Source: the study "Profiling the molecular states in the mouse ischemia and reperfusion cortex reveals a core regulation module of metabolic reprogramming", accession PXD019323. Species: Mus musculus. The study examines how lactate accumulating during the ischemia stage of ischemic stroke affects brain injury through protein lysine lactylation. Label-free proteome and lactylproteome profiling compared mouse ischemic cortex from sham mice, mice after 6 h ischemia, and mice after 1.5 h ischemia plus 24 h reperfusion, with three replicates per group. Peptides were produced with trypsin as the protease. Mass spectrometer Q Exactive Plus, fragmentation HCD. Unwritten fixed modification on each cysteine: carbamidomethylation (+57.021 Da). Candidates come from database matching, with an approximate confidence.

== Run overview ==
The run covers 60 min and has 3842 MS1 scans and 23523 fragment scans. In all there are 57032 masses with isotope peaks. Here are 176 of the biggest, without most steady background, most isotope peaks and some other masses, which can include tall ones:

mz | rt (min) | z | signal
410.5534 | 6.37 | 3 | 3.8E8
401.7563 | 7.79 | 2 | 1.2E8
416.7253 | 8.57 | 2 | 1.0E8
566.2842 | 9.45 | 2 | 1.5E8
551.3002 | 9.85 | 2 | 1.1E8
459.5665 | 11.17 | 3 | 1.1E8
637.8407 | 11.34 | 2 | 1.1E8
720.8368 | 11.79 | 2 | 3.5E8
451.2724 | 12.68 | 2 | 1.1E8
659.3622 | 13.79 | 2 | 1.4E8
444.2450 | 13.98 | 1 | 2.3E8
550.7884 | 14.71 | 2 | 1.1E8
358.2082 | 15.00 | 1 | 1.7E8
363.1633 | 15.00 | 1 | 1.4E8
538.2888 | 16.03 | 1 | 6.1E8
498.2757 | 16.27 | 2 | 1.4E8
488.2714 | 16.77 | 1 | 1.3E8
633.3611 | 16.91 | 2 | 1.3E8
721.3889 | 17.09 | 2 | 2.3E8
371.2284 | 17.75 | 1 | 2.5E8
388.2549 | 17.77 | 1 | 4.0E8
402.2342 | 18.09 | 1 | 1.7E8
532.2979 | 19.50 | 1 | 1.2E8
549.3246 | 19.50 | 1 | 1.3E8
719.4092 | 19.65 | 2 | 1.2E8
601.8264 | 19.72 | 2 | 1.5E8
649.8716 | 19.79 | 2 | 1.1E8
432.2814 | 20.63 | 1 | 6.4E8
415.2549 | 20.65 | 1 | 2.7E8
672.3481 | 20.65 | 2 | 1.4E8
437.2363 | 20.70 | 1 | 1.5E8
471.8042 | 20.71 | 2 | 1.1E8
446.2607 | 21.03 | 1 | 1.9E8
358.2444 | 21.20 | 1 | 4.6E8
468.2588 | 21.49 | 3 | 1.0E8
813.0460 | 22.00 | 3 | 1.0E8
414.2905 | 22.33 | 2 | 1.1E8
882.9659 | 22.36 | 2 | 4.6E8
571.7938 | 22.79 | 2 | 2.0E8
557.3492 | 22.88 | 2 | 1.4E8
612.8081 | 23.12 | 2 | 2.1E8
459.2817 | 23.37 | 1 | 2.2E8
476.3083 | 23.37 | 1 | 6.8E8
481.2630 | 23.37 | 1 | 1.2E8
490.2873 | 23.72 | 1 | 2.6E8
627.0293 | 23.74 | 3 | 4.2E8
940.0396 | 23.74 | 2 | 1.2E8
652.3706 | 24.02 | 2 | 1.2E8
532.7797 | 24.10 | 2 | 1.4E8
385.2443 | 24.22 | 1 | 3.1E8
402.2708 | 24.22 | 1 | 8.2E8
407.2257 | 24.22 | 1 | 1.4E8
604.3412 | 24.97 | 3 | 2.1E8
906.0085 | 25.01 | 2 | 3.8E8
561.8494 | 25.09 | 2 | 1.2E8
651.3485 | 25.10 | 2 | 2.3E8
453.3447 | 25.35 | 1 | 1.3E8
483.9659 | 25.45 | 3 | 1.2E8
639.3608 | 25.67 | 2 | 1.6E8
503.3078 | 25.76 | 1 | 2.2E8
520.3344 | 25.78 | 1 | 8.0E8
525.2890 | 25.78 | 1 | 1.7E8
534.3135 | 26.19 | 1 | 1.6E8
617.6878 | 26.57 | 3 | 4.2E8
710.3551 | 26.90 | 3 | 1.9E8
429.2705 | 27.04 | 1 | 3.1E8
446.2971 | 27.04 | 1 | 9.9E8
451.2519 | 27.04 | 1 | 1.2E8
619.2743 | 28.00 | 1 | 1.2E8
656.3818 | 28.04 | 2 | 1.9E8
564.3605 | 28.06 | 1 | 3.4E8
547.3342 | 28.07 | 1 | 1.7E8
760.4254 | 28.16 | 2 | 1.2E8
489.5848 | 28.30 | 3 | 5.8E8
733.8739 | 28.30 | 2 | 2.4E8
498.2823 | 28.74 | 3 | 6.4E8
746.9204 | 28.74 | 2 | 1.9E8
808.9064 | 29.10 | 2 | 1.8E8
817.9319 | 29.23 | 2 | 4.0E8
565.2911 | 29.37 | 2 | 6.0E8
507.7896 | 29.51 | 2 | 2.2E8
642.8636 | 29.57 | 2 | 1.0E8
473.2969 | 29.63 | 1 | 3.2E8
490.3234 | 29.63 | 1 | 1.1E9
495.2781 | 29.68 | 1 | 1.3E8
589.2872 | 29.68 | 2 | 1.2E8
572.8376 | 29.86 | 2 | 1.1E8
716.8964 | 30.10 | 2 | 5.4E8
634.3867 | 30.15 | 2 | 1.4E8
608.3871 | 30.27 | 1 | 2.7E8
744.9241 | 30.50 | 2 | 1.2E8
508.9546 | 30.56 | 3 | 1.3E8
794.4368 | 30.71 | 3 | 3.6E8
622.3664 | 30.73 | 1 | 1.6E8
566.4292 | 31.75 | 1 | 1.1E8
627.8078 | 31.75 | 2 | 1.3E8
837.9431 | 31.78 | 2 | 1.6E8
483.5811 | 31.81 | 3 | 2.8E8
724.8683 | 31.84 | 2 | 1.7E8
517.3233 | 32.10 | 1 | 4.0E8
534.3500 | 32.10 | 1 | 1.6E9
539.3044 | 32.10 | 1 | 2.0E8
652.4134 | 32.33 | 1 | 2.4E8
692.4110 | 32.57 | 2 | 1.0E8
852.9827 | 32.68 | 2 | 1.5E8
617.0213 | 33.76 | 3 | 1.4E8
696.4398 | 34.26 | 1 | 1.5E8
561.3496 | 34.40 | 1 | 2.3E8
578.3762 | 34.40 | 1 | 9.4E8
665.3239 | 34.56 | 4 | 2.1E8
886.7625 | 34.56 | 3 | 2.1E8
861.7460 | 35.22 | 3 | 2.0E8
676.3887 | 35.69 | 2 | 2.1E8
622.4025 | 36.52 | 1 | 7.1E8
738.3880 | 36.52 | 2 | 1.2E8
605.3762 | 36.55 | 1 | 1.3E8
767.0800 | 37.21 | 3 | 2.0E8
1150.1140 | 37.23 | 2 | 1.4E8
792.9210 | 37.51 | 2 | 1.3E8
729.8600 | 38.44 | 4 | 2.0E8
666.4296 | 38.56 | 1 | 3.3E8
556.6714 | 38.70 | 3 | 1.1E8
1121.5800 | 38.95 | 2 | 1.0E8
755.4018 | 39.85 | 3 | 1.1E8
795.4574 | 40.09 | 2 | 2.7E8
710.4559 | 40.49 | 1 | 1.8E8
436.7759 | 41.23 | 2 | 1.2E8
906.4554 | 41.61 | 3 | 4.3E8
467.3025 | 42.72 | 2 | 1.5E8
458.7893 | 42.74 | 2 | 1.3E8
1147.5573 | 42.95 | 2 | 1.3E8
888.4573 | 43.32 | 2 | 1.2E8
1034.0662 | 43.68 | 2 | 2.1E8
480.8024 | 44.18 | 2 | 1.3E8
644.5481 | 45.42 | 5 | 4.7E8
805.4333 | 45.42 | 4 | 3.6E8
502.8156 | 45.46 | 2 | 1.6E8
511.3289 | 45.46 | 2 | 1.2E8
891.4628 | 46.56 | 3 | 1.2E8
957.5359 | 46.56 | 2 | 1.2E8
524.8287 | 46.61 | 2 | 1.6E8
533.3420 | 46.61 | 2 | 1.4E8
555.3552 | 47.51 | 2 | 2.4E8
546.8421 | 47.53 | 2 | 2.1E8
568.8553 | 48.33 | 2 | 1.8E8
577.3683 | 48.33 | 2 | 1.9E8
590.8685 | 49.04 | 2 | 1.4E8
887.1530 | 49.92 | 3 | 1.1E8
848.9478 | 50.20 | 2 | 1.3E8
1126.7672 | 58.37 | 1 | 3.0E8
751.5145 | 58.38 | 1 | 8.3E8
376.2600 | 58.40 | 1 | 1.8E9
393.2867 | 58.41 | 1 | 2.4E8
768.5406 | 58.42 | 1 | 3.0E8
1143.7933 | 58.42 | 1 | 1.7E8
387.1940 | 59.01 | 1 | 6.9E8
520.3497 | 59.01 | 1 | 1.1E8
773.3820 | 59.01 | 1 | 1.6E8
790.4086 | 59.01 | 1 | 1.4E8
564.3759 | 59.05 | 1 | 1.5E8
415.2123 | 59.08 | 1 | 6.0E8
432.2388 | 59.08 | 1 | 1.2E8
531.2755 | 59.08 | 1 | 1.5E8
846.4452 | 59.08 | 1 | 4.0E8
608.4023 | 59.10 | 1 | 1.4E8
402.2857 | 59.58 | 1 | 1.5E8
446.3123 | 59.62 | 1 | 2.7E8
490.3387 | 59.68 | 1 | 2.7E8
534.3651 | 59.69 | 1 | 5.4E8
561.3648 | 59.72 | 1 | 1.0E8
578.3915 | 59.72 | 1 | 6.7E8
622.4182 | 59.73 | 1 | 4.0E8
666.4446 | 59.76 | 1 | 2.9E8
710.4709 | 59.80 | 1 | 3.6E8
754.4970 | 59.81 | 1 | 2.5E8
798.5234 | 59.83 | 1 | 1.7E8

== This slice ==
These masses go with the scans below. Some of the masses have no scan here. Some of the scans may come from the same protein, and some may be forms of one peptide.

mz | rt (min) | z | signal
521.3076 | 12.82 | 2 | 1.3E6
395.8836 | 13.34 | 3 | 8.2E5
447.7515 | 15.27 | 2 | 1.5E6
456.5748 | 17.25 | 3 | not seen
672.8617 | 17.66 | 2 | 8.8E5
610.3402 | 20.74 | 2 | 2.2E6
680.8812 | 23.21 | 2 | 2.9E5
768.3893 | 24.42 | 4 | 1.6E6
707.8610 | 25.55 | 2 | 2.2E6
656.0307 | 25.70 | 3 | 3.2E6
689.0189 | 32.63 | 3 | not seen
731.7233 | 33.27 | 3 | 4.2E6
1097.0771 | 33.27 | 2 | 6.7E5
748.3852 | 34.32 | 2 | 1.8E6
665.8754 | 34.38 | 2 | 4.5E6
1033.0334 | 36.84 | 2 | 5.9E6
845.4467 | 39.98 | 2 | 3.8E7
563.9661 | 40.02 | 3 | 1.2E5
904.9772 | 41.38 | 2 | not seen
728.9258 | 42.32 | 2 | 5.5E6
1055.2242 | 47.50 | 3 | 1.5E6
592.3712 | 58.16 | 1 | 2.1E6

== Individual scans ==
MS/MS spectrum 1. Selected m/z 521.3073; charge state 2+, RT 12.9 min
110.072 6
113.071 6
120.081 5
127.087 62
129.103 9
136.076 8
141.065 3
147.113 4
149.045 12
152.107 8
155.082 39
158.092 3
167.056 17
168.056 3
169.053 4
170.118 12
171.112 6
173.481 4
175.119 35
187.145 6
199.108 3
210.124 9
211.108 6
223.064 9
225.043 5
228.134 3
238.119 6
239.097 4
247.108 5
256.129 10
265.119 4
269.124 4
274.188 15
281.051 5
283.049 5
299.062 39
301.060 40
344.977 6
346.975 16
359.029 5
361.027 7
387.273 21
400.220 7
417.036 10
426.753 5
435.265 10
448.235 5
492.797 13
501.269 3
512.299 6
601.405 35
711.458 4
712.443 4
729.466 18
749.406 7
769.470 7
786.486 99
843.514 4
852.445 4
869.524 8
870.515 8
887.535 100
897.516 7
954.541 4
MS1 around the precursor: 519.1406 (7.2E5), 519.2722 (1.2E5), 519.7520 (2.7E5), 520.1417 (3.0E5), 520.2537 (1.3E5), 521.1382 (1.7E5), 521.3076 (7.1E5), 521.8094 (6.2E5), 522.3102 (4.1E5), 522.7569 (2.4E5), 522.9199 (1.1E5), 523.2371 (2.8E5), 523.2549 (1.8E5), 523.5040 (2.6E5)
Sequence: GPTGQK(+86.04)LVR
Estimated confidence: highly likely
Source protein: Uncharacterized protein C1orf198 homolog (Q8C3W1)
Identified fragments: {"175.119": "y1", "274.188": "y2", "387.273": "y3", "601.405": "y4", "729.466": "y5", "786.486": "y6", "887.535": "y7", "492.797": "y8^2", "155.082": "b2", "256.129": "b3", "158.092": "y1-17", "712.443": "y5-17", "869.524": "y7-18", "870.515": "y7-17", "435.265": "y7-18^2", "238.119": "b3-18", "127.087": "a2", "228.134": "a3", "512.299": "precursor-18^2", "171.112": "internal PT-28", "199.108": "internal PT", "400.220": "internal GQK(+86.04)", "501.269": "internal TGQK(+86.04)"}

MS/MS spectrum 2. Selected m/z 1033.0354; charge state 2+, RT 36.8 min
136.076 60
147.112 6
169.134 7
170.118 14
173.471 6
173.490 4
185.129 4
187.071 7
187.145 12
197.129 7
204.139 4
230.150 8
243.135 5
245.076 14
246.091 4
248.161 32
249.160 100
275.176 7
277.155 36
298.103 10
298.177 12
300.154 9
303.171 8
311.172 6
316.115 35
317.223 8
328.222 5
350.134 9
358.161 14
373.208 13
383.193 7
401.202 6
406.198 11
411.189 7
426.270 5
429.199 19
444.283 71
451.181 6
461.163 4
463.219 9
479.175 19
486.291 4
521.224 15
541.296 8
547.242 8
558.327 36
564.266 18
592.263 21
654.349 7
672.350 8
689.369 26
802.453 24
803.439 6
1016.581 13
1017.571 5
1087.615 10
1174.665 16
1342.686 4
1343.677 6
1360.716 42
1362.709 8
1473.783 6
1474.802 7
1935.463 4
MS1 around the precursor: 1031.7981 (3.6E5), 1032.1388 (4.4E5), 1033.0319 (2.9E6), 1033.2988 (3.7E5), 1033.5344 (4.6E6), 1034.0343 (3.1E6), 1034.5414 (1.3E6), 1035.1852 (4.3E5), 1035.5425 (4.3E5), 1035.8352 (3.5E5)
Sequence: YIEDAIGESAK(+86.04)LMNPVTK
Estimated confidence: highly likely
Source protein: Vesicular glutamate transporter 1 (Slc17a7, Q3TXX4)
Identified fragments: {"147.112": "y1", "248.161": "y2", "444.283": "y4", "558.327": "y5", "689.369": "y6", "802.453": "y7", "1016.581": "y8", "1087.615": "y9", "1174.665": "y10", "1360.716": "y12", "1473.783": "y13", "277.155": "b2", "406.198": "b3", "521.224": "b4", "592.263": "b5", "230.150": "y2-18", "426.270": "y4-18", "541.296": "y5-17", "672.350": "y6-17", "1342.686": "y12-18", "1343.677": "y12-17", "249.160": "a2", "564.266": "a5", "169.134": "internal PV-28", "185.129": "internal AI", "187.071": "internal DA", "197.129": "internal PV", "243.135": "internal IE", "245.076": "internal ED", "246.091": "internal MN", "298.103": "internal EDA-18", "298.177": "internal PVT", "300.154": "internal DAI", "311.172": "internal NPV", "316.115": "internal EDA", "328.222": "internal K(+86.04)L", "358.161": "internal IED", "373.208": "internal SAK(+86.04)", "429.199": "internal IEDA", "486.291": "internal SAK(+86.04)L", "136.076": "imm. Y"}

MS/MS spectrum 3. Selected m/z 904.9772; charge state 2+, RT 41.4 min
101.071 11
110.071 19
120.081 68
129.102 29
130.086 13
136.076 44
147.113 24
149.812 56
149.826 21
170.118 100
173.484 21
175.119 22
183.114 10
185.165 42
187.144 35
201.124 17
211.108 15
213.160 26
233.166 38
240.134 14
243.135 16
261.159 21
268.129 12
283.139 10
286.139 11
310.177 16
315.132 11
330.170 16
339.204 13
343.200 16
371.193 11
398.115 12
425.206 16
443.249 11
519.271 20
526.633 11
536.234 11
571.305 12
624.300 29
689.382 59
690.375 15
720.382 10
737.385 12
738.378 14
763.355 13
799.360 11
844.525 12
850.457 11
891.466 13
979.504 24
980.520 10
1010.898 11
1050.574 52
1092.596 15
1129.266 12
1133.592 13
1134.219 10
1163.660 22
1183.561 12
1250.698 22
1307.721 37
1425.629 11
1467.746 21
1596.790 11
Sequence: LVECGSLFK(+86.04)GICALR
Estimated confidence: highly likely
Source protein: Plexin-B2 (Plxnb2, B2RXS4)
Identified fragments: {"175.119": "y1", "519.271": "y4", "689.382": "y6", "1050.574": "y8", "1163.660": "y9", "1250.698": "y10", "1307.721": "y11", "1467.746": "y12", "1596.790": "y13", "213.160": "b2", "185.165": "a2", "120.081": "imm. F"}

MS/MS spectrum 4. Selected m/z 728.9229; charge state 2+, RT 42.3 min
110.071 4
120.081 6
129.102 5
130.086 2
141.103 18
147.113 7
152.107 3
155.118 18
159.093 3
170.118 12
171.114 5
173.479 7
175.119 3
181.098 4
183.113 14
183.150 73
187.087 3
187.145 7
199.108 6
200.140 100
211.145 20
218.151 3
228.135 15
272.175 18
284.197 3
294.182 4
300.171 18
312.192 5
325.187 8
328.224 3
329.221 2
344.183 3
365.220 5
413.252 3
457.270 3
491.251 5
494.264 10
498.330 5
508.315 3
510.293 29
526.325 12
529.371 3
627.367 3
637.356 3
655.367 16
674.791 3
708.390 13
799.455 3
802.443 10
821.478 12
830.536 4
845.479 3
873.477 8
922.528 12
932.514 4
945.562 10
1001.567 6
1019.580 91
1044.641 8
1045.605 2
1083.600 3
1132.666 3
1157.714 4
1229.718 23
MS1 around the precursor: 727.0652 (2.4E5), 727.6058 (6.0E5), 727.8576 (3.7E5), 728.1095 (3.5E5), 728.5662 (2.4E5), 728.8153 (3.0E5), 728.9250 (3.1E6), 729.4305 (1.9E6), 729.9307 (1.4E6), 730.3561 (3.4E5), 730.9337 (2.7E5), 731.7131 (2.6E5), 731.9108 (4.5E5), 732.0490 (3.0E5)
Sequence: NIPIPTLK(+86.04)EFAK
Estimated confidence: highly likely
Source protein: Tropomodulin-2 (Tmod2, Q9JKK7)
Identified fragments: {"147.113": "y1", "218.151": "y2", "365.220": "y3", "494.264": "y4", "708.390": "y5", "821.478": "y6", "922.528": "y7", "1019.580": "y8", "510.293": "y8^2", "1132.666": "y9", "1229.718": "y10", "228.135": "b2", "325.187": "b3", "129.102": "y1-18", "130.086": "y1-17", "1001.567": "y8-18", "200.140": "a2", "171.114": "internal PT-28", "181.098": "internal PT-18", "183.150": "internal IP-28", "199.108": "internal PT", "211.145": "internal IP", "294.182": "internal IPT-18", "312.192": "internal IPT", "328.224": "internal LK(+86.04)", "344.183": "internal K(+86.04)E", "457.270": "internal LK(+86.04)E", "491.251": "internal K(+86.04)EF", "526.325": "internal PTLK(+86.04)", "655.367": "internal PTLK(+86.04)E", "120.081": "imm. F"}

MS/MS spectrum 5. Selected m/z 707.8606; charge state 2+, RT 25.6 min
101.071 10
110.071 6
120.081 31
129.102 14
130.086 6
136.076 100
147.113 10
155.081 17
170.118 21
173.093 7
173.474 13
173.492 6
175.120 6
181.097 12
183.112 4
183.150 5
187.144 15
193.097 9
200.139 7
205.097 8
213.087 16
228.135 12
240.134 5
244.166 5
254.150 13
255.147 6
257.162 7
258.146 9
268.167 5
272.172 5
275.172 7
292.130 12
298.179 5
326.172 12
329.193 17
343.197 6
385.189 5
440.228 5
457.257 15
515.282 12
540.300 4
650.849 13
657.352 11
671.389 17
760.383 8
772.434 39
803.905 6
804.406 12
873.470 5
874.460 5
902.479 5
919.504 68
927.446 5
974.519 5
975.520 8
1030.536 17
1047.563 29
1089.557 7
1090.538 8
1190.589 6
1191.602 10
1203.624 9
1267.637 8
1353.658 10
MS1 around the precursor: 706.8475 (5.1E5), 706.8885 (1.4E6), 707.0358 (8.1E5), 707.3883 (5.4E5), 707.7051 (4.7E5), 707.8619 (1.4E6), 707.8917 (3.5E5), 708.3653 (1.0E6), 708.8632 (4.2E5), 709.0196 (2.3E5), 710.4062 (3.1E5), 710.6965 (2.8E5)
Sequence: FGYQFTK(+86.04)QGPR
Estimated confidence: highly likely
Source protein: Tropomodulin-2 (Tmod2, Q9JKK7)
Identified fragments: {"175.120": "y1", "272.172": "y2", "329.193": "y3", "457.257": "y4", "671.389": "y5", "772.434": "y6", "919.504": "y7", "1047.563": "y8", "1267.637": "y10", "205.097": "b2", "255.147": "y2-17", "440.228": "y4-17", "902.479": "y7-17", "1030.536": "y8-17", "515.282": "y8-18^2", "155.081": "internal GP", "292.130": "internal YQ", "343.197": "internal K(+86.04)Q", "101.071": "imm. Q", "120.081": "imm. F", "136.076": "imm. Y"}

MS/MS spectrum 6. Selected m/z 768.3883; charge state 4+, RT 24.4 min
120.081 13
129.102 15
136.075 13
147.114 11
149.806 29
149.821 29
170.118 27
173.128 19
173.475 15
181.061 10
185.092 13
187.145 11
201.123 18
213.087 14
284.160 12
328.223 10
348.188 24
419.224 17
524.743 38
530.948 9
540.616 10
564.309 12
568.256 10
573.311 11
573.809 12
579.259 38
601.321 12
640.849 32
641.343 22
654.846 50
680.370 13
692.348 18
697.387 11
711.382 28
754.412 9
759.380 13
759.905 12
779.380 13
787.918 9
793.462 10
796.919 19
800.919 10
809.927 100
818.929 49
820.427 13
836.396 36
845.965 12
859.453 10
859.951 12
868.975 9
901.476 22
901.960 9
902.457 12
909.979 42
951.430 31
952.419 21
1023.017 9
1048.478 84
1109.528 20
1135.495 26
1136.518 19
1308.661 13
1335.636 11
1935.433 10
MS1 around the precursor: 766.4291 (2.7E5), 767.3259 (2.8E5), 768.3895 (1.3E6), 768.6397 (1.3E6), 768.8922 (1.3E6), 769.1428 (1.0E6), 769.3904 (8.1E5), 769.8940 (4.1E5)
Sequence: LK(+86.04)TNHIGHTGYLNTVTVSPDGSLCASGGK
Estimated confidence: highly likely
Source protein: Small ribosomal subunit protein RACK1 (Rack1, P68040)
Identified fragments: {"147.114": "y1", "348.188": "y4", "419.224": "y5", "579.259": "y6", "692.348": "y7", "779.380": "y8", "836.396": "y9", "951.430": "y10", "1048.478": "y11", "524.743": "y11^2", "1135.495": "y12", "568.256": "y12^2", "1335.636": "y14", "328.223": "b2", "680.370": "b5", "793.462": "b6", "284.160": "b7^3", "573.311": "b10^2", "1308.661": "b11", "654.846": "b11^2", "711.382": "b12^2", "818.929": "b14^2", "129.102": "y1-18", "759.380": "y16-18^2", "564.309": "b10-18^2", "809.927": "b14-18^2", "859.453": "b15-18^2", "859.951": "b15-17^2", "909.979": "b16-18^2", "173.128": "internal TV-28", "185.092": "internal SP", "201.123": "internal TV", "213.087": "internal PD", "136.075": "imm. Y", "573.809": "b10^2 isotope"}

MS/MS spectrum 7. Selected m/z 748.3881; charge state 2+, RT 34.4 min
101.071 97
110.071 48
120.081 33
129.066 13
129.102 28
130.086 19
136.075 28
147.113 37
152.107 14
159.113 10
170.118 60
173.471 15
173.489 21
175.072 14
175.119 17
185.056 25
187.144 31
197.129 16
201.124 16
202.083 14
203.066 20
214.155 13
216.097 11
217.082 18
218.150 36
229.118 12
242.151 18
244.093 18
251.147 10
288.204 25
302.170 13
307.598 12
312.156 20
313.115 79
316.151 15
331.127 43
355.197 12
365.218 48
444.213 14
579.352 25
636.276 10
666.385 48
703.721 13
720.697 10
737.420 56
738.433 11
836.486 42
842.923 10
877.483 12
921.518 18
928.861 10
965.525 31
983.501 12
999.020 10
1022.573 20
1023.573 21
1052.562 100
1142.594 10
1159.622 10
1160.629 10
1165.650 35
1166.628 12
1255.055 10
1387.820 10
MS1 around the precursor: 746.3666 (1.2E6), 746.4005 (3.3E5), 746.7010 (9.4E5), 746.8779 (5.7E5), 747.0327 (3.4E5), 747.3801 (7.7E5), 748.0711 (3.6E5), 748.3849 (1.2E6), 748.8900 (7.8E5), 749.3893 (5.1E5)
Sequence: DSQLSEVASK(+86.04)FAK
Estimated confidence: highly likely
Source protein: Nucleolar and coiled-body phosphoprotein 1 (Nolc1, E9Q5C9)
Identified fragments: {"147.113": "y1", "218.150": "y2", "365.218": "y3", "579.352": "y4", "666.385": "y5", "737.420": "y6", "836.486": "y7", "965.525": "y8", "1052.562": "y9", "1165.650": "y10", "203.066": "b2", "331.127": "b3", "444.213": "b4", "129.102": "y1-18", "130.086": "y1-17", "201.124": "y2-17", "185.056": "b2-18", "313.115": "b3-18", "175.072": "a2", "214.155": "internal QL-28", "216.097": "internal SQ", "217.082": "internal SE", "229.118": "internal EV", "242.151": "internal QL", "302.170": "internal SK(+86.04)", "316.151": "internal SEV", "101.071": "imm. Q", "120.081": "imm. F"}

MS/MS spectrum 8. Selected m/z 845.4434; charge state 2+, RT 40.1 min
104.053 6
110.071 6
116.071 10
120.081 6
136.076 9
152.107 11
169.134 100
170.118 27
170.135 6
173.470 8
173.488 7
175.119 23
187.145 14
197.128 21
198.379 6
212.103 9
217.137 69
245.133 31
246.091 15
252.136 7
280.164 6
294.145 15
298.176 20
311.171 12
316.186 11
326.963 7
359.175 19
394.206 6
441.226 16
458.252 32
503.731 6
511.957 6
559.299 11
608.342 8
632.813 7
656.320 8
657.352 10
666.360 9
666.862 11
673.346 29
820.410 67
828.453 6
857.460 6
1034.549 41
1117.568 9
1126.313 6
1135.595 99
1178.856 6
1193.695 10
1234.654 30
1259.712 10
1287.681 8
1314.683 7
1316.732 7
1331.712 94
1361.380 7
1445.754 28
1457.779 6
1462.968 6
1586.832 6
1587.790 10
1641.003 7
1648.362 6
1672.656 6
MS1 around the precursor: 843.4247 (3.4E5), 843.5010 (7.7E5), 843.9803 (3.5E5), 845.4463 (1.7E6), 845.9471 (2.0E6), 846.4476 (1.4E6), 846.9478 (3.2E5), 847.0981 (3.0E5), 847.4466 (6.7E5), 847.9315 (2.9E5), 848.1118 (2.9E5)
Sequence: LMNPVTK(+86.04)FNTPWR
Estimated confidence: highly likely
Source protein: Vesicular glutamate transporter 1 (Slc17a7, Q3TXX4)
Identified fragments: {"175.119": "y1", "458.252": "y3", "559.299": "y4", "673.346": "y5", "820.410": "y6", "1034.549": "y7", "1135.595": "y8", "1234.654": "y9", "1331.712": "y10", "666.360": "y10^2", "1445.754": "y11", "245.133": "b2", "359.175": "b3", "441.226": "y3-17", "656.320": "y5-17", "1314.683": "y10-17", "657.352": "y10-18^2", "217.137": "a2", "169.134": "internal PV-28", "197.128": "internal PV", "212.103": "internal NP", "246.091": "internal MN", "280.164": "internal PVT-18", "298.176": "internal PVT", "311.171": "internal NPV", "316.186": "internal TK(+86.04)", "104.053": "imm. M", "120.081": "imm. F", "170.135": "internal PV-28 isotope", "666.862": "y10^2 isotope"}

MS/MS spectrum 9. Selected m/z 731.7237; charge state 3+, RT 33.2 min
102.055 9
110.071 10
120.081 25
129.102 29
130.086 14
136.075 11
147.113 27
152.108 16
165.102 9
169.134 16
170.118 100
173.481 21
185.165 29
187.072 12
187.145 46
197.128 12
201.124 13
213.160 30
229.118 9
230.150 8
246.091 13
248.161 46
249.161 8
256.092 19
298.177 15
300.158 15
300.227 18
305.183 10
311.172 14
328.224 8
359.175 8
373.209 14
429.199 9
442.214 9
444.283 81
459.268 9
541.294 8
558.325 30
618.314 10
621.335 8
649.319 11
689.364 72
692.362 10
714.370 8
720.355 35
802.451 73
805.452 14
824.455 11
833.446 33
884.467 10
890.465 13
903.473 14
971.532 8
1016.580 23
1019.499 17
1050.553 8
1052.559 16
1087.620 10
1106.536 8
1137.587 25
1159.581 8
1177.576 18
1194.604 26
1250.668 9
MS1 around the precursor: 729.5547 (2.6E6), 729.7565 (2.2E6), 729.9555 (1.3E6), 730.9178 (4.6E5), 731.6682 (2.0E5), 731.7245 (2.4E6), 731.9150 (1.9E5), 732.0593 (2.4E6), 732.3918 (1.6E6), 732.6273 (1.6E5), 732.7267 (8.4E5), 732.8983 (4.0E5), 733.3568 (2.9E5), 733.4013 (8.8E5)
Relative to scan 2, the neutral mass is about 128.09 Da heavier. Recurring here: that scan's y1, y2, y4, y5, y6, y7, y8 and y9. Shifted by that mass: that scan's b4 to 649.319 (b5 here), b5 to 720.355 (b6 here).
Sequence: KYIEDAIGESAK(+86.04)LMNPVTK
Estimated confidence: highly likely
Source protein: Vesicular glutamate transporter 1 (Slc17a7, Q3TXX4)
Identified fragments: {"147.113": "y1", "248.161": "y2", "444.283": "y4", "558.325": "y5", "689.364": "y6", "802.451": "y7", "1016.580": "y8", "1087.620": "y9", "649.319": "b5", "720.355": "b6", "833.446": "b7", "890.465": "b8", "1019.499": "b9", "1106.536": "b10", "1177.576": "b11", "129.102": "y1-18", "130.086": "y1-17", "230.150": "y2-18", "541.294": "y5-17", "692.362": "a6", "805.452": "a7", "169.134": "internal PV-28", "187.072": "internal DA", "197.128": "internal PV", "201.124": "internal VT", "246.091": "internal MN", "298.177": "internal PVT", "300.158": "internal DAI", "300.227": "internal K(+86.04)L-28", "311.172": "internal NPV", "328.224": "internal K(+86.04)L", "359.175": "internal LMN", "373.209": "internal SAK(+86.04)", "429.199": "internal IEDA", "442.214": "internal MNPV", "459.268": "internal K(+86.04)LM", "102.055": "imm. E", "136.075": "imm. Y"}

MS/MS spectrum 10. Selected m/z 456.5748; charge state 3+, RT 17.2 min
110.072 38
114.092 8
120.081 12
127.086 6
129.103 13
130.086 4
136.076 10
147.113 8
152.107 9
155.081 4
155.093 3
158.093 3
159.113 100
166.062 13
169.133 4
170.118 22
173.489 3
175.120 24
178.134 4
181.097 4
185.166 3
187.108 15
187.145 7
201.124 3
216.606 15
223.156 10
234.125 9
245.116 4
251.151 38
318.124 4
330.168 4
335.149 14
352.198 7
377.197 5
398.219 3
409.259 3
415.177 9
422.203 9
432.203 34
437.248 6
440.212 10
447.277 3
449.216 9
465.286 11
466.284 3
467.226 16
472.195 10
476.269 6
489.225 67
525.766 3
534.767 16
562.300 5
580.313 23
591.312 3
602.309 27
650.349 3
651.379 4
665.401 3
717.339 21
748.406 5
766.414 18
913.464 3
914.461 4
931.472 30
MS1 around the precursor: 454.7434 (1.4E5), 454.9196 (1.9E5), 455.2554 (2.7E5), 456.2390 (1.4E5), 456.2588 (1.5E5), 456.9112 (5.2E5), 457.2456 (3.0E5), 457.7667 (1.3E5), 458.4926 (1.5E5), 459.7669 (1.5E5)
Sequence: SVLHK(+86.04)DIGPCR
Estimated confidence: highly likely
Source protein: Adhesion G protein-coupled receptor B3 (Adgrb3, Q80ZF8)
Identified fragments: {"175.120": "y1", "335.149": "y2", "432.203": "y3", "216.606": "y3^2", "489.225": "y4", "245.116": "y4^2", "602.309": "y5", "717.339": "y6", "931.472": "y7", "534.767": "y8^2", "591.312": "y9^2", "187.108": "b2", "437.248": "b4", "651.379": "b5", "766.414": "b6", "158.093": "y1-17", "318.124": "y2-17", "415.177": "y3-17", "472.195": "y4-17", "913.464": "y7-18", "525.766": "y8-18^2", "748.406": "b6-18", "159.113": "a2", "409.259": "a4", "127.086": "internal GP-28", "155.081": "internal GP", "223.156": "internal LH-28", "251.151": "internal LH", "330.168": "internal K(+86.04)D", "352.198": "internal HK(+86.04)", "465.286": "internal LHK(+86.04)", "467.226": "internal HK(+86.04)D", "580.313": "internal LHK(+86.04)D", "110.072": "imm. H"}

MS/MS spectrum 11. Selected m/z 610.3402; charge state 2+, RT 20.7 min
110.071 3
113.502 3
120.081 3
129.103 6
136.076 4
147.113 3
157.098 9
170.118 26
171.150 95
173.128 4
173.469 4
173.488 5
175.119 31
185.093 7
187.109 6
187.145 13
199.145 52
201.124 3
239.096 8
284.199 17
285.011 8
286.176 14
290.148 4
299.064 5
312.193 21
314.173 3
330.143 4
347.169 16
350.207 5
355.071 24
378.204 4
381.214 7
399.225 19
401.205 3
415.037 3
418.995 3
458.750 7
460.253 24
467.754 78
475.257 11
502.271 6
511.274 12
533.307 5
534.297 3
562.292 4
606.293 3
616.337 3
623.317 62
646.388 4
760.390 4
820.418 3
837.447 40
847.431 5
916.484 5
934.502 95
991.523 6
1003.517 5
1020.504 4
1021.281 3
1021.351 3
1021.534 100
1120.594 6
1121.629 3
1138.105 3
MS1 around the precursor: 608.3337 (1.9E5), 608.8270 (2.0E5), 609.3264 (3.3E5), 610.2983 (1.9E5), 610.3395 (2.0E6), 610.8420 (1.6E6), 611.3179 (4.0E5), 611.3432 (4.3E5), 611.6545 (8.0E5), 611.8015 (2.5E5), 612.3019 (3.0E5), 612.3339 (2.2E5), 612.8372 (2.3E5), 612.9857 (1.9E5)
Sequence: VVSPK(+86.04)YLGDR
Estimated confidence: highly likely
Source protein: ADP-ribosylation factor-binding protein GGA3 (Gga3, Q8BMI3)
Identified fragments: {"175.119": "y1", "290.148": "y2", "347.169": "y3", "460.253": "y4", "623.317": "y5", "837.447": "y6", "934.502": "y7", "467.754": "y7^2", "1021.534": "y8", "511.274": "y8^2", "1120.594": "y9", "199.145": "b2", "286.176": "b3", "330.143": "y3-17", "606.293": "y5-17", "820.418": "y6-17", "916.484": "y7-18", "458.750": "y7-18^2", "1003.517": "y8-18", "502.271": "y8-18^2", "171.150": "a2", "157.098": "internal SP-28", "185.093": "internal SP", "187.109": "internal VS", "284.199": "internal PK(+86.04)-28", "312.193": "internal PK(+86.04)", "350.207": "internal K(+86.04)Y-28", "378.204": "internal K(+86.04)Y", "381.214": "internal SPK(+86.04)-18", "399.225": "internal SPK(+86.04)", "475.257": "internal PK(+86.04)Y", "562.292": "internal SPK(+86.04)Y", "760.390": "internal PK(+86.04)YLGD", "136.076": "imm. Y"}

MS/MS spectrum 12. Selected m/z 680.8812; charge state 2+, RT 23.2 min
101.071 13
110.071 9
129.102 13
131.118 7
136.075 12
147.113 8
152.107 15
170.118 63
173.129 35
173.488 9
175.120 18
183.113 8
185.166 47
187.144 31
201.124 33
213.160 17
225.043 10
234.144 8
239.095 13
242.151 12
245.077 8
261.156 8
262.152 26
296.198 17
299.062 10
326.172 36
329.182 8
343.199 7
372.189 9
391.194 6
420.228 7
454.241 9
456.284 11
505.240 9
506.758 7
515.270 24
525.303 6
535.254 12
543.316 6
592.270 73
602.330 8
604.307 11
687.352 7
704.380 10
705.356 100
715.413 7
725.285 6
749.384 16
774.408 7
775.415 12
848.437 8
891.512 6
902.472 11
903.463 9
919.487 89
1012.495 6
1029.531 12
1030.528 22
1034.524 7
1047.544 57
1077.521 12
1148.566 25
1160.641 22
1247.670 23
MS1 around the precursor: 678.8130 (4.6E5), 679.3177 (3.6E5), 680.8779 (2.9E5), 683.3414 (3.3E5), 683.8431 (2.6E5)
Sequence: ISIQK(+86.04)LSNESR
Estimated confidence: highly likely
Source protein: N-terminal EF-hand calcium-binding protein 1 (Necab1, Q8BG18)
Identified fragments: {"175.120": "y1", "262.152": "y2", "391.194": "y3", "505.240": "y4", "592.270": "y5", "705.356": "y6", "919.487": "y7", "1047.544": "y8", "1160.641": "y9", "1247.670": "y10", "201.124": "b2", "687.352": "y6-18", "902.472": "y7-17", "1029.531": "y8-18", "1030.528": "y8-17", "515.270": "y8-18^2", "183.113": "b2-18", "296.198": "b3-18", "173.129": "a2", "242.151": "internal IQ", "329.182": "internal SIQ", "343.199": "internal QK(+86.04)", "456.284": "internal IQK(+86.04)", "543.316": "internal SIQK(+86.04)", "101.071": "imm. Q"}

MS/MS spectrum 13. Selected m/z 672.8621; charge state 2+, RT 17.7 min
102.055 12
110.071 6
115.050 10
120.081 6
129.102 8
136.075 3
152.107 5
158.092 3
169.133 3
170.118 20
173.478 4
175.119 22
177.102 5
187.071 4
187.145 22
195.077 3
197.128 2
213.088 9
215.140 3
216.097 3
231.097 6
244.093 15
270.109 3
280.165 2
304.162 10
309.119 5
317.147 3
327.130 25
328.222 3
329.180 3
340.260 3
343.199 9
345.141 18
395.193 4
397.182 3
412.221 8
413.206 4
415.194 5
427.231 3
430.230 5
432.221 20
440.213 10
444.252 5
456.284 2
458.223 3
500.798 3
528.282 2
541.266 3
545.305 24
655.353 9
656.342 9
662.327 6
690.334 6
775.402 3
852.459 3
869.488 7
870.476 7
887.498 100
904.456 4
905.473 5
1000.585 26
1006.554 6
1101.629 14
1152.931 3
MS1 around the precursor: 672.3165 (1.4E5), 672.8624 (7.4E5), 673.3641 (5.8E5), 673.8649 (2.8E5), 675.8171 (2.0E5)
Sequence: GGETIK(+86.04)QLQER
Estimated confidence: highly likely
Source protein: Far upstream element-binding protein 2 (Khsrp, Q3U0V1) (or a close relative)
Identified fragments: {"175.119": "y1", "304.162": "y2", "432.221": "y3", "545.305": "y4", "887.498": "y6", "444.252": "y6^2", "1000.585": "y7", "500.798": "y7^2", "1101.629": "y8", "115.050": "b2", "244.093": "b3", "345.141": "b4", "458.223": "b5", "158.092": "y1-17", "415.194": "y3-17", "528.282": "y4-17", "655.353": "y5-18", "656.342": "y5-17", "869.488": "y6-18", "870.476": "y6-17", "327.130": "b4-18", "440.213": "b5-18", "216.097": "a3", "317.147": "a4", "430.230": "a5", "187.071": "internal GE", "187.145": "internal TI-28", "197.128": "internal TI-18", "213.088": "internal ET-18", "215.140": "internal TI", "231.097": "internal ET", "328.222": "internal IK(+86.04)", "343.199": "internal K(+86.04)Q", "456.284": "internal IK(+86.04)Q", "102.055": "imm. E"}

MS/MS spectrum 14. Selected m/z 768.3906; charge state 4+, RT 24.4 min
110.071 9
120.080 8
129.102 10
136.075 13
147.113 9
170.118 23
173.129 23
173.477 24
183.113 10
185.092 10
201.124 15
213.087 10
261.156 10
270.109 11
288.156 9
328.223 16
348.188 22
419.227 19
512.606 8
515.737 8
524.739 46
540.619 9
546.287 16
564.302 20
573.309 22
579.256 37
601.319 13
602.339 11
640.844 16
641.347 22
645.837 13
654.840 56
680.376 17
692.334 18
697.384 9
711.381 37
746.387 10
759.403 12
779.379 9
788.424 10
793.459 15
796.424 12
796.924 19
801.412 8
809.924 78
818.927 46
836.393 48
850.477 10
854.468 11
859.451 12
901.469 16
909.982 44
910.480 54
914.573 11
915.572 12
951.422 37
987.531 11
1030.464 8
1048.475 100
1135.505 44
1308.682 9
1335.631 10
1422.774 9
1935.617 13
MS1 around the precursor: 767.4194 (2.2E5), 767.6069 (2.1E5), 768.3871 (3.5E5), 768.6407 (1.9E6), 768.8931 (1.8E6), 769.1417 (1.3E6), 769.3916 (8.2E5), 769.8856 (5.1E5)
Same precursor as scan 6 and at about the same time. Shared peaks include scan 6's y7, y8, y9, y10, y11, y11^2, y12 and y14.
Sequence: LK(+86.04)TNHIGHTGYLNTVTVSPDGSLCASGGK
Estimated confidence: highly likely
Source protein: Small ribosomal subunit protein RACK1 (Rack1, P68040)
Identified fragments: {"147.113": "y1", "261.156": "y3", "348.188": "y4", "419.227": "y5", "579.256": "y6", "692.334": "y7", "779.379": "y8", "836.393": "y9", "951.422": "y10", "1048.475": "y11", "524.739": "y11^2", "1135.505": "y12", "1335.631": "y14", "328.223": "b2", "680.376": "b5", "793.459": "b6", "850.477": "b7", "987.531": "b8", "573.309": "b10^2", "1308.682": "b11", "654.840": "b11^2", "711.381": "b12^2", "512.606": "b13^3", "818.927": "b14^2", "546.287": "b14^3", "129.102": "y1-18", "1030.464": "y11-18", "515.737": "y11-18^2", "564.302": "b10-18^2", "645.837": "b11-18^2", "759.403": "b13-18^2", "809.924": "b14-18^2", "859.451": "b15-18^2", "909.982": "b16-18^2", "910.480": "b16-17^2", "173.129": "internal TV-28", "183.113": "internal TV-18", "185.092": "internal SP", "201.124": "internal TV", "213.087": "internal PD", "270.109": "internal PDG", "288.156": "internal TVS", "110.071": "imm. H", "136.075": "imm. Y"}

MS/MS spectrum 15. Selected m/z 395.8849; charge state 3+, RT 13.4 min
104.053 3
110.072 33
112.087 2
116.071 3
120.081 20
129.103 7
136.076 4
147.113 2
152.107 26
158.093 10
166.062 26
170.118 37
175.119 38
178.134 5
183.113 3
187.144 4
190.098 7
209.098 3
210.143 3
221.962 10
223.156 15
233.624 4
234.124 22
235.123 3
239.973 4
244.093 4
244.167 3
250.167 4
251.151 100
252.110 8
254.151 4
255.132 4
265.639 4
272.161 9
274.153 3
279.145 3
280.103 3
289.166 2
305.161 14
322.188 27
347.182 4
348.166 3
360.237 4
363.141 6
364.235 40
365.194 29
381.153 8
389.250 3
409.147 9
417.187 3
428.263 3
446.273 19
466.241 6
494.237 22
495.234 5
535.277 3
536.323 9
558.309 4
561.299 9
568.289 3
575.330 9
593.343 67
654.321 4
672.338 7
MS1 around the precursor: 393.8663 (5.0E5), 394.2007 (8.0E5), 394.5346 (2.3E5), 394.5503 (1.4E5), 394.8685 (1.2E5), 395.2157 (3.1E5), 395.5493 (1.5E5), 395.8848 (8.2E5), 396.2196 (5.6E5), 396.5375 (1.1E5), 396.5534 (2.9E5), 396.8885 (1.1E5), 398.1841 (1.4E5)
Sequence: LHNEVGK(+86.04)FR
Estimated confidence: highly likely
Source protein: ADP-ribosylation factor-binding protein GGA3 (Gga3, Q8BMI3)
Identified fragments: {"175.119": "y1", "322.188": "y2", "536.323": "y3", "593.343": "y4", "251.151": "b2", "365.194": "b3", "494.237": "b4", "158.093": "y1-17", "305.161": "y2-17", "575.330": "y4-18", "347.182": "b3-18", "348.166": "b3-17", "223.156": "a2", "466.241": "a4", "244.093": "internal NE", "244.167": "internal GK(+86.04)-28", "252.110": "internal HN", "272.161": "internal GK(+86.04)", "363.141": "internal HNE-18", "381.153": "internal HNE", "110.072": "imm. H", "112.087": "imm. R-17", "120.081": "imm. F"}

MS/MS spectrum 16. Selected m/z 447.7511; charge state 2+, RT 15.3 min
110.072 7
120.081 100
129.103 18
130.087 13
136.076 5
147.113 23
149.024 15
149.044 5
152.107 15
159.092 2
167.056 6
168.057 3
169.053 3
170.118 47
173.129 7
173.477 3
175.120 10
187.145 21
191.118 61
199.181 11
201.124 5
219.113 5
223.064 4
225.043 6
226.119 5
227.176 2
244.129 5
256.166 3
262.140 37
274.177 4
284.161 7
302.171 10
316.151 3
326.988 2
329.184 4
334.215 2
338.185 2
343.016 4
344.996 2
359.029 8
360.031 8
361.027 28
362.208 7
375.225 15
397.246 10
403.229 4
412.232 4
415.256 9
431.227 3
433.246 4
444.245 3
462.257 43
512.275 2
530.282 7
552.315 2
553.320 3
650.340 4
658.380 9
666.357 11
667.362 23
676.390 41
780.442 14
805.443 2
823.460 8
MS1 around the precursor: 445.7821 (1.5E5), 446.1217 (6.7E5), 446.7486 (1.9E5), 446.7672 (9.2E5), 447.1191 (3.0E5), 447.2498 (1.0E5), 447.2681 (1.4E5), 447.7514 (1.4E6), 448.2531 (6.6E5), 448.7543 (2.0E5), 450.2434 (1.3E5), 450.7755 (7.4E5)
Sequence: AFK(+86.04)SLDK
Estimated confidence: highly likely
Source protein: Mitochondrial adenyl nucleotide antiporter SLC25A24 (Slc25a24, Q8BMD8) (or a close relative)
Identified fragments: {"147.113": "y1", "262.140": "y2", "375.225": "y3", "462.257": "y4", "676.390": "y5", "823.460": "y6", "412.232": "y6^2", "219.113": "b2", "433.246": "b3", "129.103": "y1-18", "130.087": "y1-17", "244.129": "y2-18", "444.245": "y4-18", "658.380": "y5-18", "805.443": "y6-18", "403.229": "y6-18^2", "191.118": "a2", "173.129": "internal SL-28", "201.124": "internal SL", "274.177": "internal K(+86.04)S-28", "284.161": "internal K(+86.04)S-18", "302.171": "internal K(+86.04)S", "316.151": "internal SLD", "334.215": "internal FK(+86.04)-28", "362.208": "internal FK(+86.04)", "397.246": "internal K(+86.04)SL-18", "415.256": "internal K(+86.04)SL", "530.282": "internal K(+86.04)SLD", "120.081": "imm. F"}

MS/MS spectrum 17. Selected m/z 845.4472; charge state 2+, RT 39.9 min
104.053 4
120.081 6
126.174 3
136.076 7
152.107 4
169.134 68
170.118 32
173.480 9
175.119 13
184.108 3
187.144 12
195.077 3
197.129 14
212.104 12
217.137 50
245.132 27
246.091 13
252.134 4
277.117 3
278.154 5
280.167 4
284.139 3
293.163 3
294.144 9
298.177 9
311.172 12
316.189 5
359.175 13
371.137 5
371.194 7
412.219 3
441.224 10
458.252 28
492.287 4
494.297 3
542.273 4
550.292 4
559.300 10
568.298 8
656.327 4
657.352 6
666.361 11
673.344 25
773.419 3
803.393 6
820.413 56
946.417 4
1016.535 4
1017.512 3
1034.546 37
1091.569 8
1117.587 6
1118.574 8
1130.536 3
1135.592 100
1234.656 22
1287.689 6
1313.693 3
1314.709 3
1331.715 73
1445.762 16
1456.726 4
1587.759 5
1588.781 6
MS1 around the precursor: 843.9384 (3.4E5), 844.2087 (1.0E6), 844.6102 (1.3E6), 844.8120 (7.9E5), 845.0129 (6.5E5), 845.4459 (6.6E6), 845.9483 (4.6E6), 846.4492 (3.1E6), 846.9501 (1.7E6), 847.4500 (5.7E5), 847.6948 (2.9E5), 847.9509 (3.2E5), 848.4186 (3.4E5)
Same precursor as scan 8 and at about the same time. Shared peaks include scan 8's y5, y6, y7, y8, y9, y10, y10^2 and y11.
Sequence: LMNPVTK(+86.04)FNTPWR
Estimated confidence: highly likely
Source protein: Vesicular glutamate transporter 1 (Slc17a7, Q3TXX4)
Identified fragments: {"175.119": "y1", "458.252": "y3", "559.300": "y4", "673.344": "y5", "820.413": "y6", "1034.546": "y7", "1135.592": "y8", "568.298": "y8^2", "1234.656": "y9", "1331.715": "y10", "666.361": "y10^2", "1445.762": "y11", "245.132": "b2", "359.175": "b3", "441.224": "y3-17", "542.273": "y4-17", "803.393": "y6-17", "1016.535": "y7-18", "1017.512": "y7-17", "1117.587": "y8-18", "1118.574": "y8-17", "1313.693": "y10-18", "657.352": "y10-18^2", "217.137": "a2", "169.134": "internal PV-28", "184.108": "internal NP-28", "197.129": "internal PV", "212.104": "internal NP", "246.091": "internal MN", "280.167": "internal PVT-18", "284.139": "internal PW", "298.177": "internal PVT", "311.172": "internal NPV", "316.189": "internal TK(+86.04)", "412.219": "internal NPVT", "773.419": "internal PVTK(+86.04)FN", "104.053": "imm. M", "120.081": "imm. F"}

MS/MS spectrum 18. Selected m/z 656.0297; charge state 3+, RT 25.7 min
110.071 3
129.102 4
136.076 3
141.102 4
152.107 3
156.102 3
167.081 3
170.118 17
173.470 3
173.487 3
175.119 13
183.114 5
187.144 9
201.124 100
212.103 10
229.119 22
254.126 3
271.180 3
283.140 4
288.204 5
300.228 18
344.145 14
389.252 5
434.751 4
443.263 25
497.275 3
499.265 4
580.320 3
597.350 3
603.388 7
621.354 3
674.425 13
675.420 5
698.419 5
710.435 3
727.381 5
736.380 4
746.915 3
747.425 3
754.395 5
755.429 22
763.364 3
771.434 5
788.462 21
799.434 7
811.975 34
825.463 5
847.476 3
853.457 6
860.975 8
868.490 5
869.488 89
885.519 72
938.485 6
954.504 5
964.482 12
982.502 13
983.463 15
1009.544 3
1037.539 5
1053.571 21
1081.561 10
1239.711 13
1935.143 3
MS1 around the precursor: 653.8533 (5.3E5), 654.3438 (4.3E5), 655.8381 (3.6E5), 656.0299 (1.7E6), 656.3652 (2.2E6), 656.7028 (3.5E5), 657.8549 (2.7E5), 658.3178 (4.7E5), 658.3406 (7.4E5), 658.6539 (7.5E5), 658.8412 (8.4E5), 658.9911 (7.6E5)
Sequence: DLDINRPGTVPNAK(+86.04)TLR
Estimated confidence: highly likely
Source protein: Protein NDRG4 (Ndrg4, Q8BTG7)
Identified fragments: {"175.119": "y1", "288.204": "y2", "389.252": "y3", "603.388": "y4", "674.425": "y5", "788.462": "y6", "885.519": "y7", "443.263": "y7^2", "1239.711": "y11", "698.419": "y12^2", "755.429": "y13^2", "811.975": "y14^2", "869.488": "y15^2", "229.119": "b2", "344.145": "b3", "727.381": "b6", "982.502": "b9", "1081.561": "b10", "271.180": "y2-17", "771.434": "y6-17", "868.490": "y7-17", "434.751": "y7-17^2", "746.915": "y13-17^2", "860.975": "y15-17^2", "964.482": "b9-18", "201.124": "a2", "954.504": "a9", "1053.571": "a10", "212.103": "internal PN", "283.140": "internal PNA", "497.275": "internal PNAK(+86.04)", "499.265": "internal DINR"}

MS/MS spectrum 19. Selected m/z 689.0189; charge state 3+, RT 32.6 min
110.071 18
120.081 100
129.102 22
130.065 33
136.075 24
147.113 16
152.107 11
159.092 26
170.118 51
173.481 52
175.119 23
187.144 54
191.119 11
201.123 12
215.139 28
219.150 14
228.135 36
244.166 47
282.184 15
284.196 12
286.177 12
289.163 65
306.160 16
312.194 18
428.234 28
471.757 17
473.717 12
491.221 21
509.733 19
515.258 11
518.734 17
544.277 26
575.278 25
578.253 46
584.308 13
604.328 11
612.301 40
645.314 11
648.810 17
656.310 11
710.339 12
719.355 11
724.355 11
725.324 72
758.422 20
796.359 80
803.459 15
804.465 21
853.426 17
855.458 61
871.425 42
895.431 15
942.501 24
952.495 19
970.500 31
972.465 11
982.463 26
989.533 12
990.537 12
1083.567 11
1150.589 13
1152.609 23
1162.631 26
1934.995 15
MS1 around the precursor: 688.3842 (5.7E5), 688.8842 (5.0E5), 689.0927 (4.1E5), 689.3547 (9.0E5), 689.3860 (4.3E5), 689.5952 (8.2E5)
Sequence: FVGHTK(+86.04)DVLSVAFSSDNR
Estimated confidence: highly likely
Source protein: Small ribosomal subunit protein RACK1 (Rack1, P68040)
Identified fragments: {"175.119": "y1", "289.163": "y2", "491.221": "y4", "578.253": "y5", "725.324": "y6", "796.359": "y7", "895.431": "y8", "982.463": "y9", "871.425": "b7", "970.500": "b8", "1083.567": "b9", "853.426": "b7-18", "952.495": "b8-18", "1152.609": "b10-18", "219.150": "a2", "942.501": "a8", "110.071": "imm. H", "120.081": "imm. F"}

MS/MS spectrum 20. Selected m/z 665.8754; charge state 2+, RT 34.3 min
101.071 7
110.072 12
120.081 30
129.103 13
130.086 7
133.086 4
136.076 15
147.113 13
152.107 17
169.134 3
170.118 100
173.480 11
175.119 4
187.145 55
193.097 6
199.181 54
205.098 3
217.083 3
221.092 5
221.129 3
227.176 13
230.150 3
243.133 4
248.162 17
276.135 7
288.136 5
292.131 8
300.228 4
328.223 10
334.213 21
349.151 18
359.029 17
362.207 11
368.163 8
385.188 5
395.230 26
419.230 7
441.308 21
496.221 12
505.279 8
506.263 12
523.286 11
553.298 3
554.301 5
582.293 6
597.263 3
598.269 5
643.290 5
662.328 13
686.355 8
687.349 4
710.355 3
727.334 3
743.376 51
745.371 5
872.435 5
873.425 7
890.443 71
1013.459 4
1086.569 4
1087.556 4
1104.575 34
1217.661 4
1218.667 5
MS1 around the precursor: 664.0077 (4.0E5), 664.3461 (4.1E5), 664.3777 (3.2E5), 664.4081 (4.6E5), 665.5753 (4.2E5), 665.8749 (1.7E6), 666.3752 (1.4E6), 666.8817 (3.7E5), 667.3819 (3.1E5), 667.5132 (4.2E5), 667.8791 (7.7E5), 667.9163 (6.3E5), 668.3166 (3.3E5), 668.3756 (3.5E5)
Sequence: ILK(+86.04)FGYQFTK
Estimated confidence: highly likely
Source protein: Tropomodulin-2 (Tmod2, Q9JKK7)
Identified fragments: {"147.113": "y1", "248.162": "y2", "395.230": "y3", "523.286": "y4", "686.355": "y5", "743.376": "y6", "890.443": "y7", "1104.575": "y8", "1217.661": "y9", "227.176": "b2", "441.308": "b3", "129.103": "y1-18", "130.086": "y1-17", "230.150": "y2-18", "505.279": "y4-18", "506.263": "y4-17", "872.435": "y7-18", "873.425": "y7-17", "1086.569": "y8-18", "1087.556": "y8-17", "199.181": "a2", "193.097": "internal GY-28", "205.098": "internal FG", "221.092": "internal GY", "276.135": "internal QF", "292.131": "internal YQ", "300.228": "internal LK(+86.04)-28", "328.223": "internal LK(+86.04)", "334.213": "internal K(+86.04)F-28", "349.151": "internal GYQ", "362.207": "internal K(+86.04)F", "368.163": "internal FGY", "419.230": "internal K(+86.04)FG", "496.221": "internal FGYQ", "582.293": "internal K(+86.04)FGY", "101.071": "imm. Q", "120.081": "imm. F", "136.076": "imm. Y", "1218.667": "y9 isotope"}

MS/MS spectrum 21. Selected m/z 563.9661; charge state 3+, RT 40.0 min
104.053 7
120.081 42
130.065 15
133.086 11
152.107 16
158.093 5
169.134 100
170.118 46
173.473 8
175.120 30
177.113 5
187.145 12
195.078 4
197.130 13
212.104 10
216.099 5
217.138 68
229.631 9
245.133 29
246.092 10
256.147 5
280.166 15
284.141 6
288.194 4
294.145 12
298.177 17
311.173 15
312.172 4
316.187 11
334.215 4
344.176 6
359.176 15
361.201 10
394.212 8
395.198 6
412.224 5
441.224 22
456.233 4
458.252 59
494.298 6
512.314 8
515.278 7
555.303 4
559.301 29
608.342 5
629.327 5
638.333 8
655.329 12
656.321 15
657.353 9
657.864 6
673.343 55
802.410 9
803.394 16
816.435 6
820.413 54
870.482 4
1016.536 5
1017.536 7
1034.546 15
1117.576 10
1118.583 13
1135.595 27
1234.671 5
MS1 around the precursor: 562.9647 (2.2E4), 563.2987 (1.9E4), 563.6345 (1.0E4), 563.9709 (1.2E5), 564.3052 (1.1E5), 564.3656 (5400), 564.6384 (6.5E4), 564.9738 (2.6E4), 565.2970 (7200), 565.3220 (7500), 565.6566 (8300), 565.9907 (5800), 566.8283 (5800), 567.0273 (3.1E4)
The same neutral mass as scan 17, in a different charge state and at about the same time. Recurring here: scan 17's y1, y3, y4, y5, y6, y7, y8 and y9.
Sequence: LMNPVTK(+86.04)FNTPWR
Estimated confidence: highly likely
Source protein: Vesicular glutamate transporter 1 (Slc17a7, Q3TXX4)
Identified fragments: {"175.120": "y1", "361.201": "y2", "458.252": "y3", "229.631": "y3^2", "559.301": "y4", "673.343": "y5", "820.413": "y6", "1034.546": "y7", "1135.595": "y8", "1234.671": "y9", "245.133": "b2", "359.176": "b3", "456.233": "b4", "555.303": "b5", "870.482": "b7", "1017.536": "b8", "158.093": "y1-17", "344.176": "y2-17", "441.224": "y3-17", "655.329": "y5-18", "656.321": "y5-17", "802.410": "y6-18", "803.394": "y6-17", "1016.536": "y7-18", "1117.576": "y8-18", "657.353": "y10-18^2", "638.333": "b6-18", "217.138": "a2", "169.134": "internal PV-28", "197.130": "internal PV", "212.104": "internal NP", "216.099": "internal NT", "246.092": "internal MN", "256.147": "internal PW-28", "280.166": "internal PVT-18", "284.141": "internal PW", "288.194": "internal TK(+86.04)-28", "298.177": "internal PVT", "311.173": "internal NPV", "316.187": "internal TK(+86.04)", "412.224": "internal NPVT", "104.053": "imm. M", "120.081": "imm. F", "1118.583": "y8-18 isotope"}

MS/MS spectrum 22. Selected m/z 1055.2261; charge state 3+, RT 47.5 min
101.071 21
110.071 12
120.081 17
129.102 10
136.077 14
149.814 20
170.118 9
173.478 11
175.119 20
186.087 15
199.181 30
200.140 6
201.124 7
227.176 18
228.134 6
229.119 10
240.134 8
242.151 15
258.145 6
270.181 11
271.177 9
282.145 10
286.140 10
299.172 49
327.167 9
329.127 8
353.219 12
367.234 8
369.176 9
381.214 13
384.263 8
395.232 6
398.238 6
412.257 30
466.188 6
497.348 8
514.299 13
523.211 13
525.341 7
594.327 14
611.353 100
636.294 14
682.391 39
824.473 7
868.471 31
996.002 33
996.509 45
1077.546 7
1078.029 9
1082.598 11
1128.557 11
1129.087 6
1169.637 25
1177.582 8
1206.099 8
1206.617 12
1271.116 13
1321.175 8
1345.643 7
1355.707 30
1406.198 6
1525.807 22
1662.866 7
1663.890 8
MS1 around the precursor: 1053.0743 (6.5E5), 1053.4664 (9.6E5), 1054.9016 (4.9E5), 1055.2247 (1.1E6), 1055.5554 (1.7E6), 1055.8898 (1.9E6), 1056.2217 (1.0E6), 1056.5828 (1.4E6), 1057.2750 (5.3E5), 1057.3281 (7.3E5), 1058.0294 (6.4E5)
Sequence: ILQGLVEGVTYPACHGIWSK(+86.04)WAPPLER
Estimated confidence: highly likely
Source protein: Vesicular glutamate transporter 1 (Slc17a7, Q3TXX4) (or a close relative)
Identified fragments: {"175.119": "y1", "514.299": "y4", "611.353": "y5", "682.391": "y6", "868.471": "y7", "1082.598": "y8", "1169.637": "y9", "1355.707": "y10", "1525.807": "y12", "1662.866": "y13", "996.002": "y16^2", "1077.546": "y17^2", "1177.582": "y19^2", "1206.099": "y20^2", "227.176": "b2", "412.257": "b4", "525.341": "b5", "594.327": "y5-17", "395.232": "b4-17", "199.181": "a2", "384.263": "a4", "497.348": "a5", "186.087": "internal QG", "201.124": "internal VT", "229.119": "internal VE", "240.134": "internal GVT-18", "242.151": "internal LQ", "258.145": "internal GVT", "270.181": "internal GLV", "286.140": "internal VEG", "299.172": "internal LQG", "329.127": "internal PAC", "398.238": "internal QGLV", "466.188": "internal PACH", "523.211": "internal PACHG", "636.294": "internal PACHGI", "101.071": "imm. Q", "110.071": "imm. H", "136.077": "imm. Y", "996.509": "y16^2 isotope"}

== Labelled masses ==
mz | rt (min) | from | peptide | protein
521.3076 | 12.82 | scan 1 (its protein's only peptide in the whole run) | GPTGQK(+86.04)LVR | Uncharacterized protein C1orf198 homolog (Q8C3W1) (rests on one peptide)
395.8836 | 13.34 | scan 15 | LHNEVGK(+86.04)FR | Gga3
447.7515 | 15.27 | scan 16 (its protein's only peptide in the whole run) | AFK(+86.04)SLDK | Slc25a24 (or a close relative) (rests on one peptide)
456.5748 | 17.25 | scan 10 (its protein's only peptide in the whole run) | SVLHK(+86.04)DIGPCR | Adgrb3 (rests on one peptide)
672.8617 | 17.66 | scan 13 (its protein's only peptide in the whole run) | GGETIK(+86.04)QLQER | Khsrp (or a close relative) (rests on one peptide)
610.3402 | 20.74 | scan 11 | VVSPK(+86.04)YLGDR | Gga3
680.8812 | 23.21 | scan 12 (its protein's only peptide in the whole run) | ISIQK(+86.04)LSNESR | Necab1 (rests on one peptide)
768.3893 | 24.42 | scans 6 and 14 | LK(+86.04)TNHIGHTGYLNTVTVSPDGSLCASGGK | Rack1
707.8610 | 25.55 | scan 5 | FGYQFTK(+86.04)QGPR | Tmod2
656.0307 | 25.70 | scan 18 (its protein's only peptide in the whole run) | DLDINRPGTVPNAK(+86.04)TLR | Ndrg4 (rests on one peptide)
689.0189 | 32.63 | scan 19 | FVGHTK(+86.04)DVLSVAFSSDNR | Rack1
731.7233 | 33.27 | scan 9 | KYIEDAIGESAK(+86.04)LMNPVTK | Slc17a7
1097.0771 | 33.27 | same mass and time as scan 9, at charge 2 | KYIEDAIGESAK(+86.04)LMNPVTK | Slc17a7
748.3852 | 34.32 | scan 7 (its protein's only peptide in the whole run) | DSQLSEVASK(+86.04)FAK | Nolc1 (rests on one peptide)
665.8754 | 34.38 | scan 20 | ILK(+86.04)FGYQFTK | Tmod2
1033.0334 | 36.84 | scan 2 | YIEDAIGESAK(+86.04)LMNPVTK | Slc17a7
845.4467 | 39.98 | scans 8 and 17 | LMNPVTK(+86.04)FNTPWR | Slc17a7
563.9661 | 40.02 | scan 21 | LMNPVTK(+86.04)FNTPWR | Slc17a7
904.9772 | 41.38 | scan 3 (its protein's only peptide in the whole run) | LVECGSLFK(+86.04)GICALR | Plxnb2 (rests on one peptide)
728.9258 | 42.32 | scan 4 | NIPIPTLK(+86.04)EFAK | Tmod2
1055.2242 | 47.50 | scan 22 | ILQGLVEGVTYPACHGIWSK(+86.04)WAPPLER | Slc17a7 (or a close relative)
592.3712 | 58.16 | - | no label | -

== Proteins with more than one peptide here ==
- Scans 2, 8, 9, 17, 21 and 22: 4 peptides of Vesicular glutamate transporter 1 (Slc17a7, Q3TXX4). These scans cover residues 177-203 and 272-296 of its 560 residues. 1 of the peptides could also come from a close relative.
- Scans 4, 5 and 20: 3 peptides of Tropomodulin-2 (Tmod2, Q9JKK7). These scans cover residues 209-220 and 314-327 of its 351 residues.
- Scans 6, 14 and 19: 2 peptides of Small ribosomal subunit protein RACK1 (Rack1, P68040). These scans cover residues 101-118 and 184-212 of its 317 residues.
- Scans 11 and 15: 2 peptides of ADP-ribosylation factor-binding protein GGA3 (Gga3, Q8BMI3). These scans cover residues 80-88 and 96-105 of its 718 residues.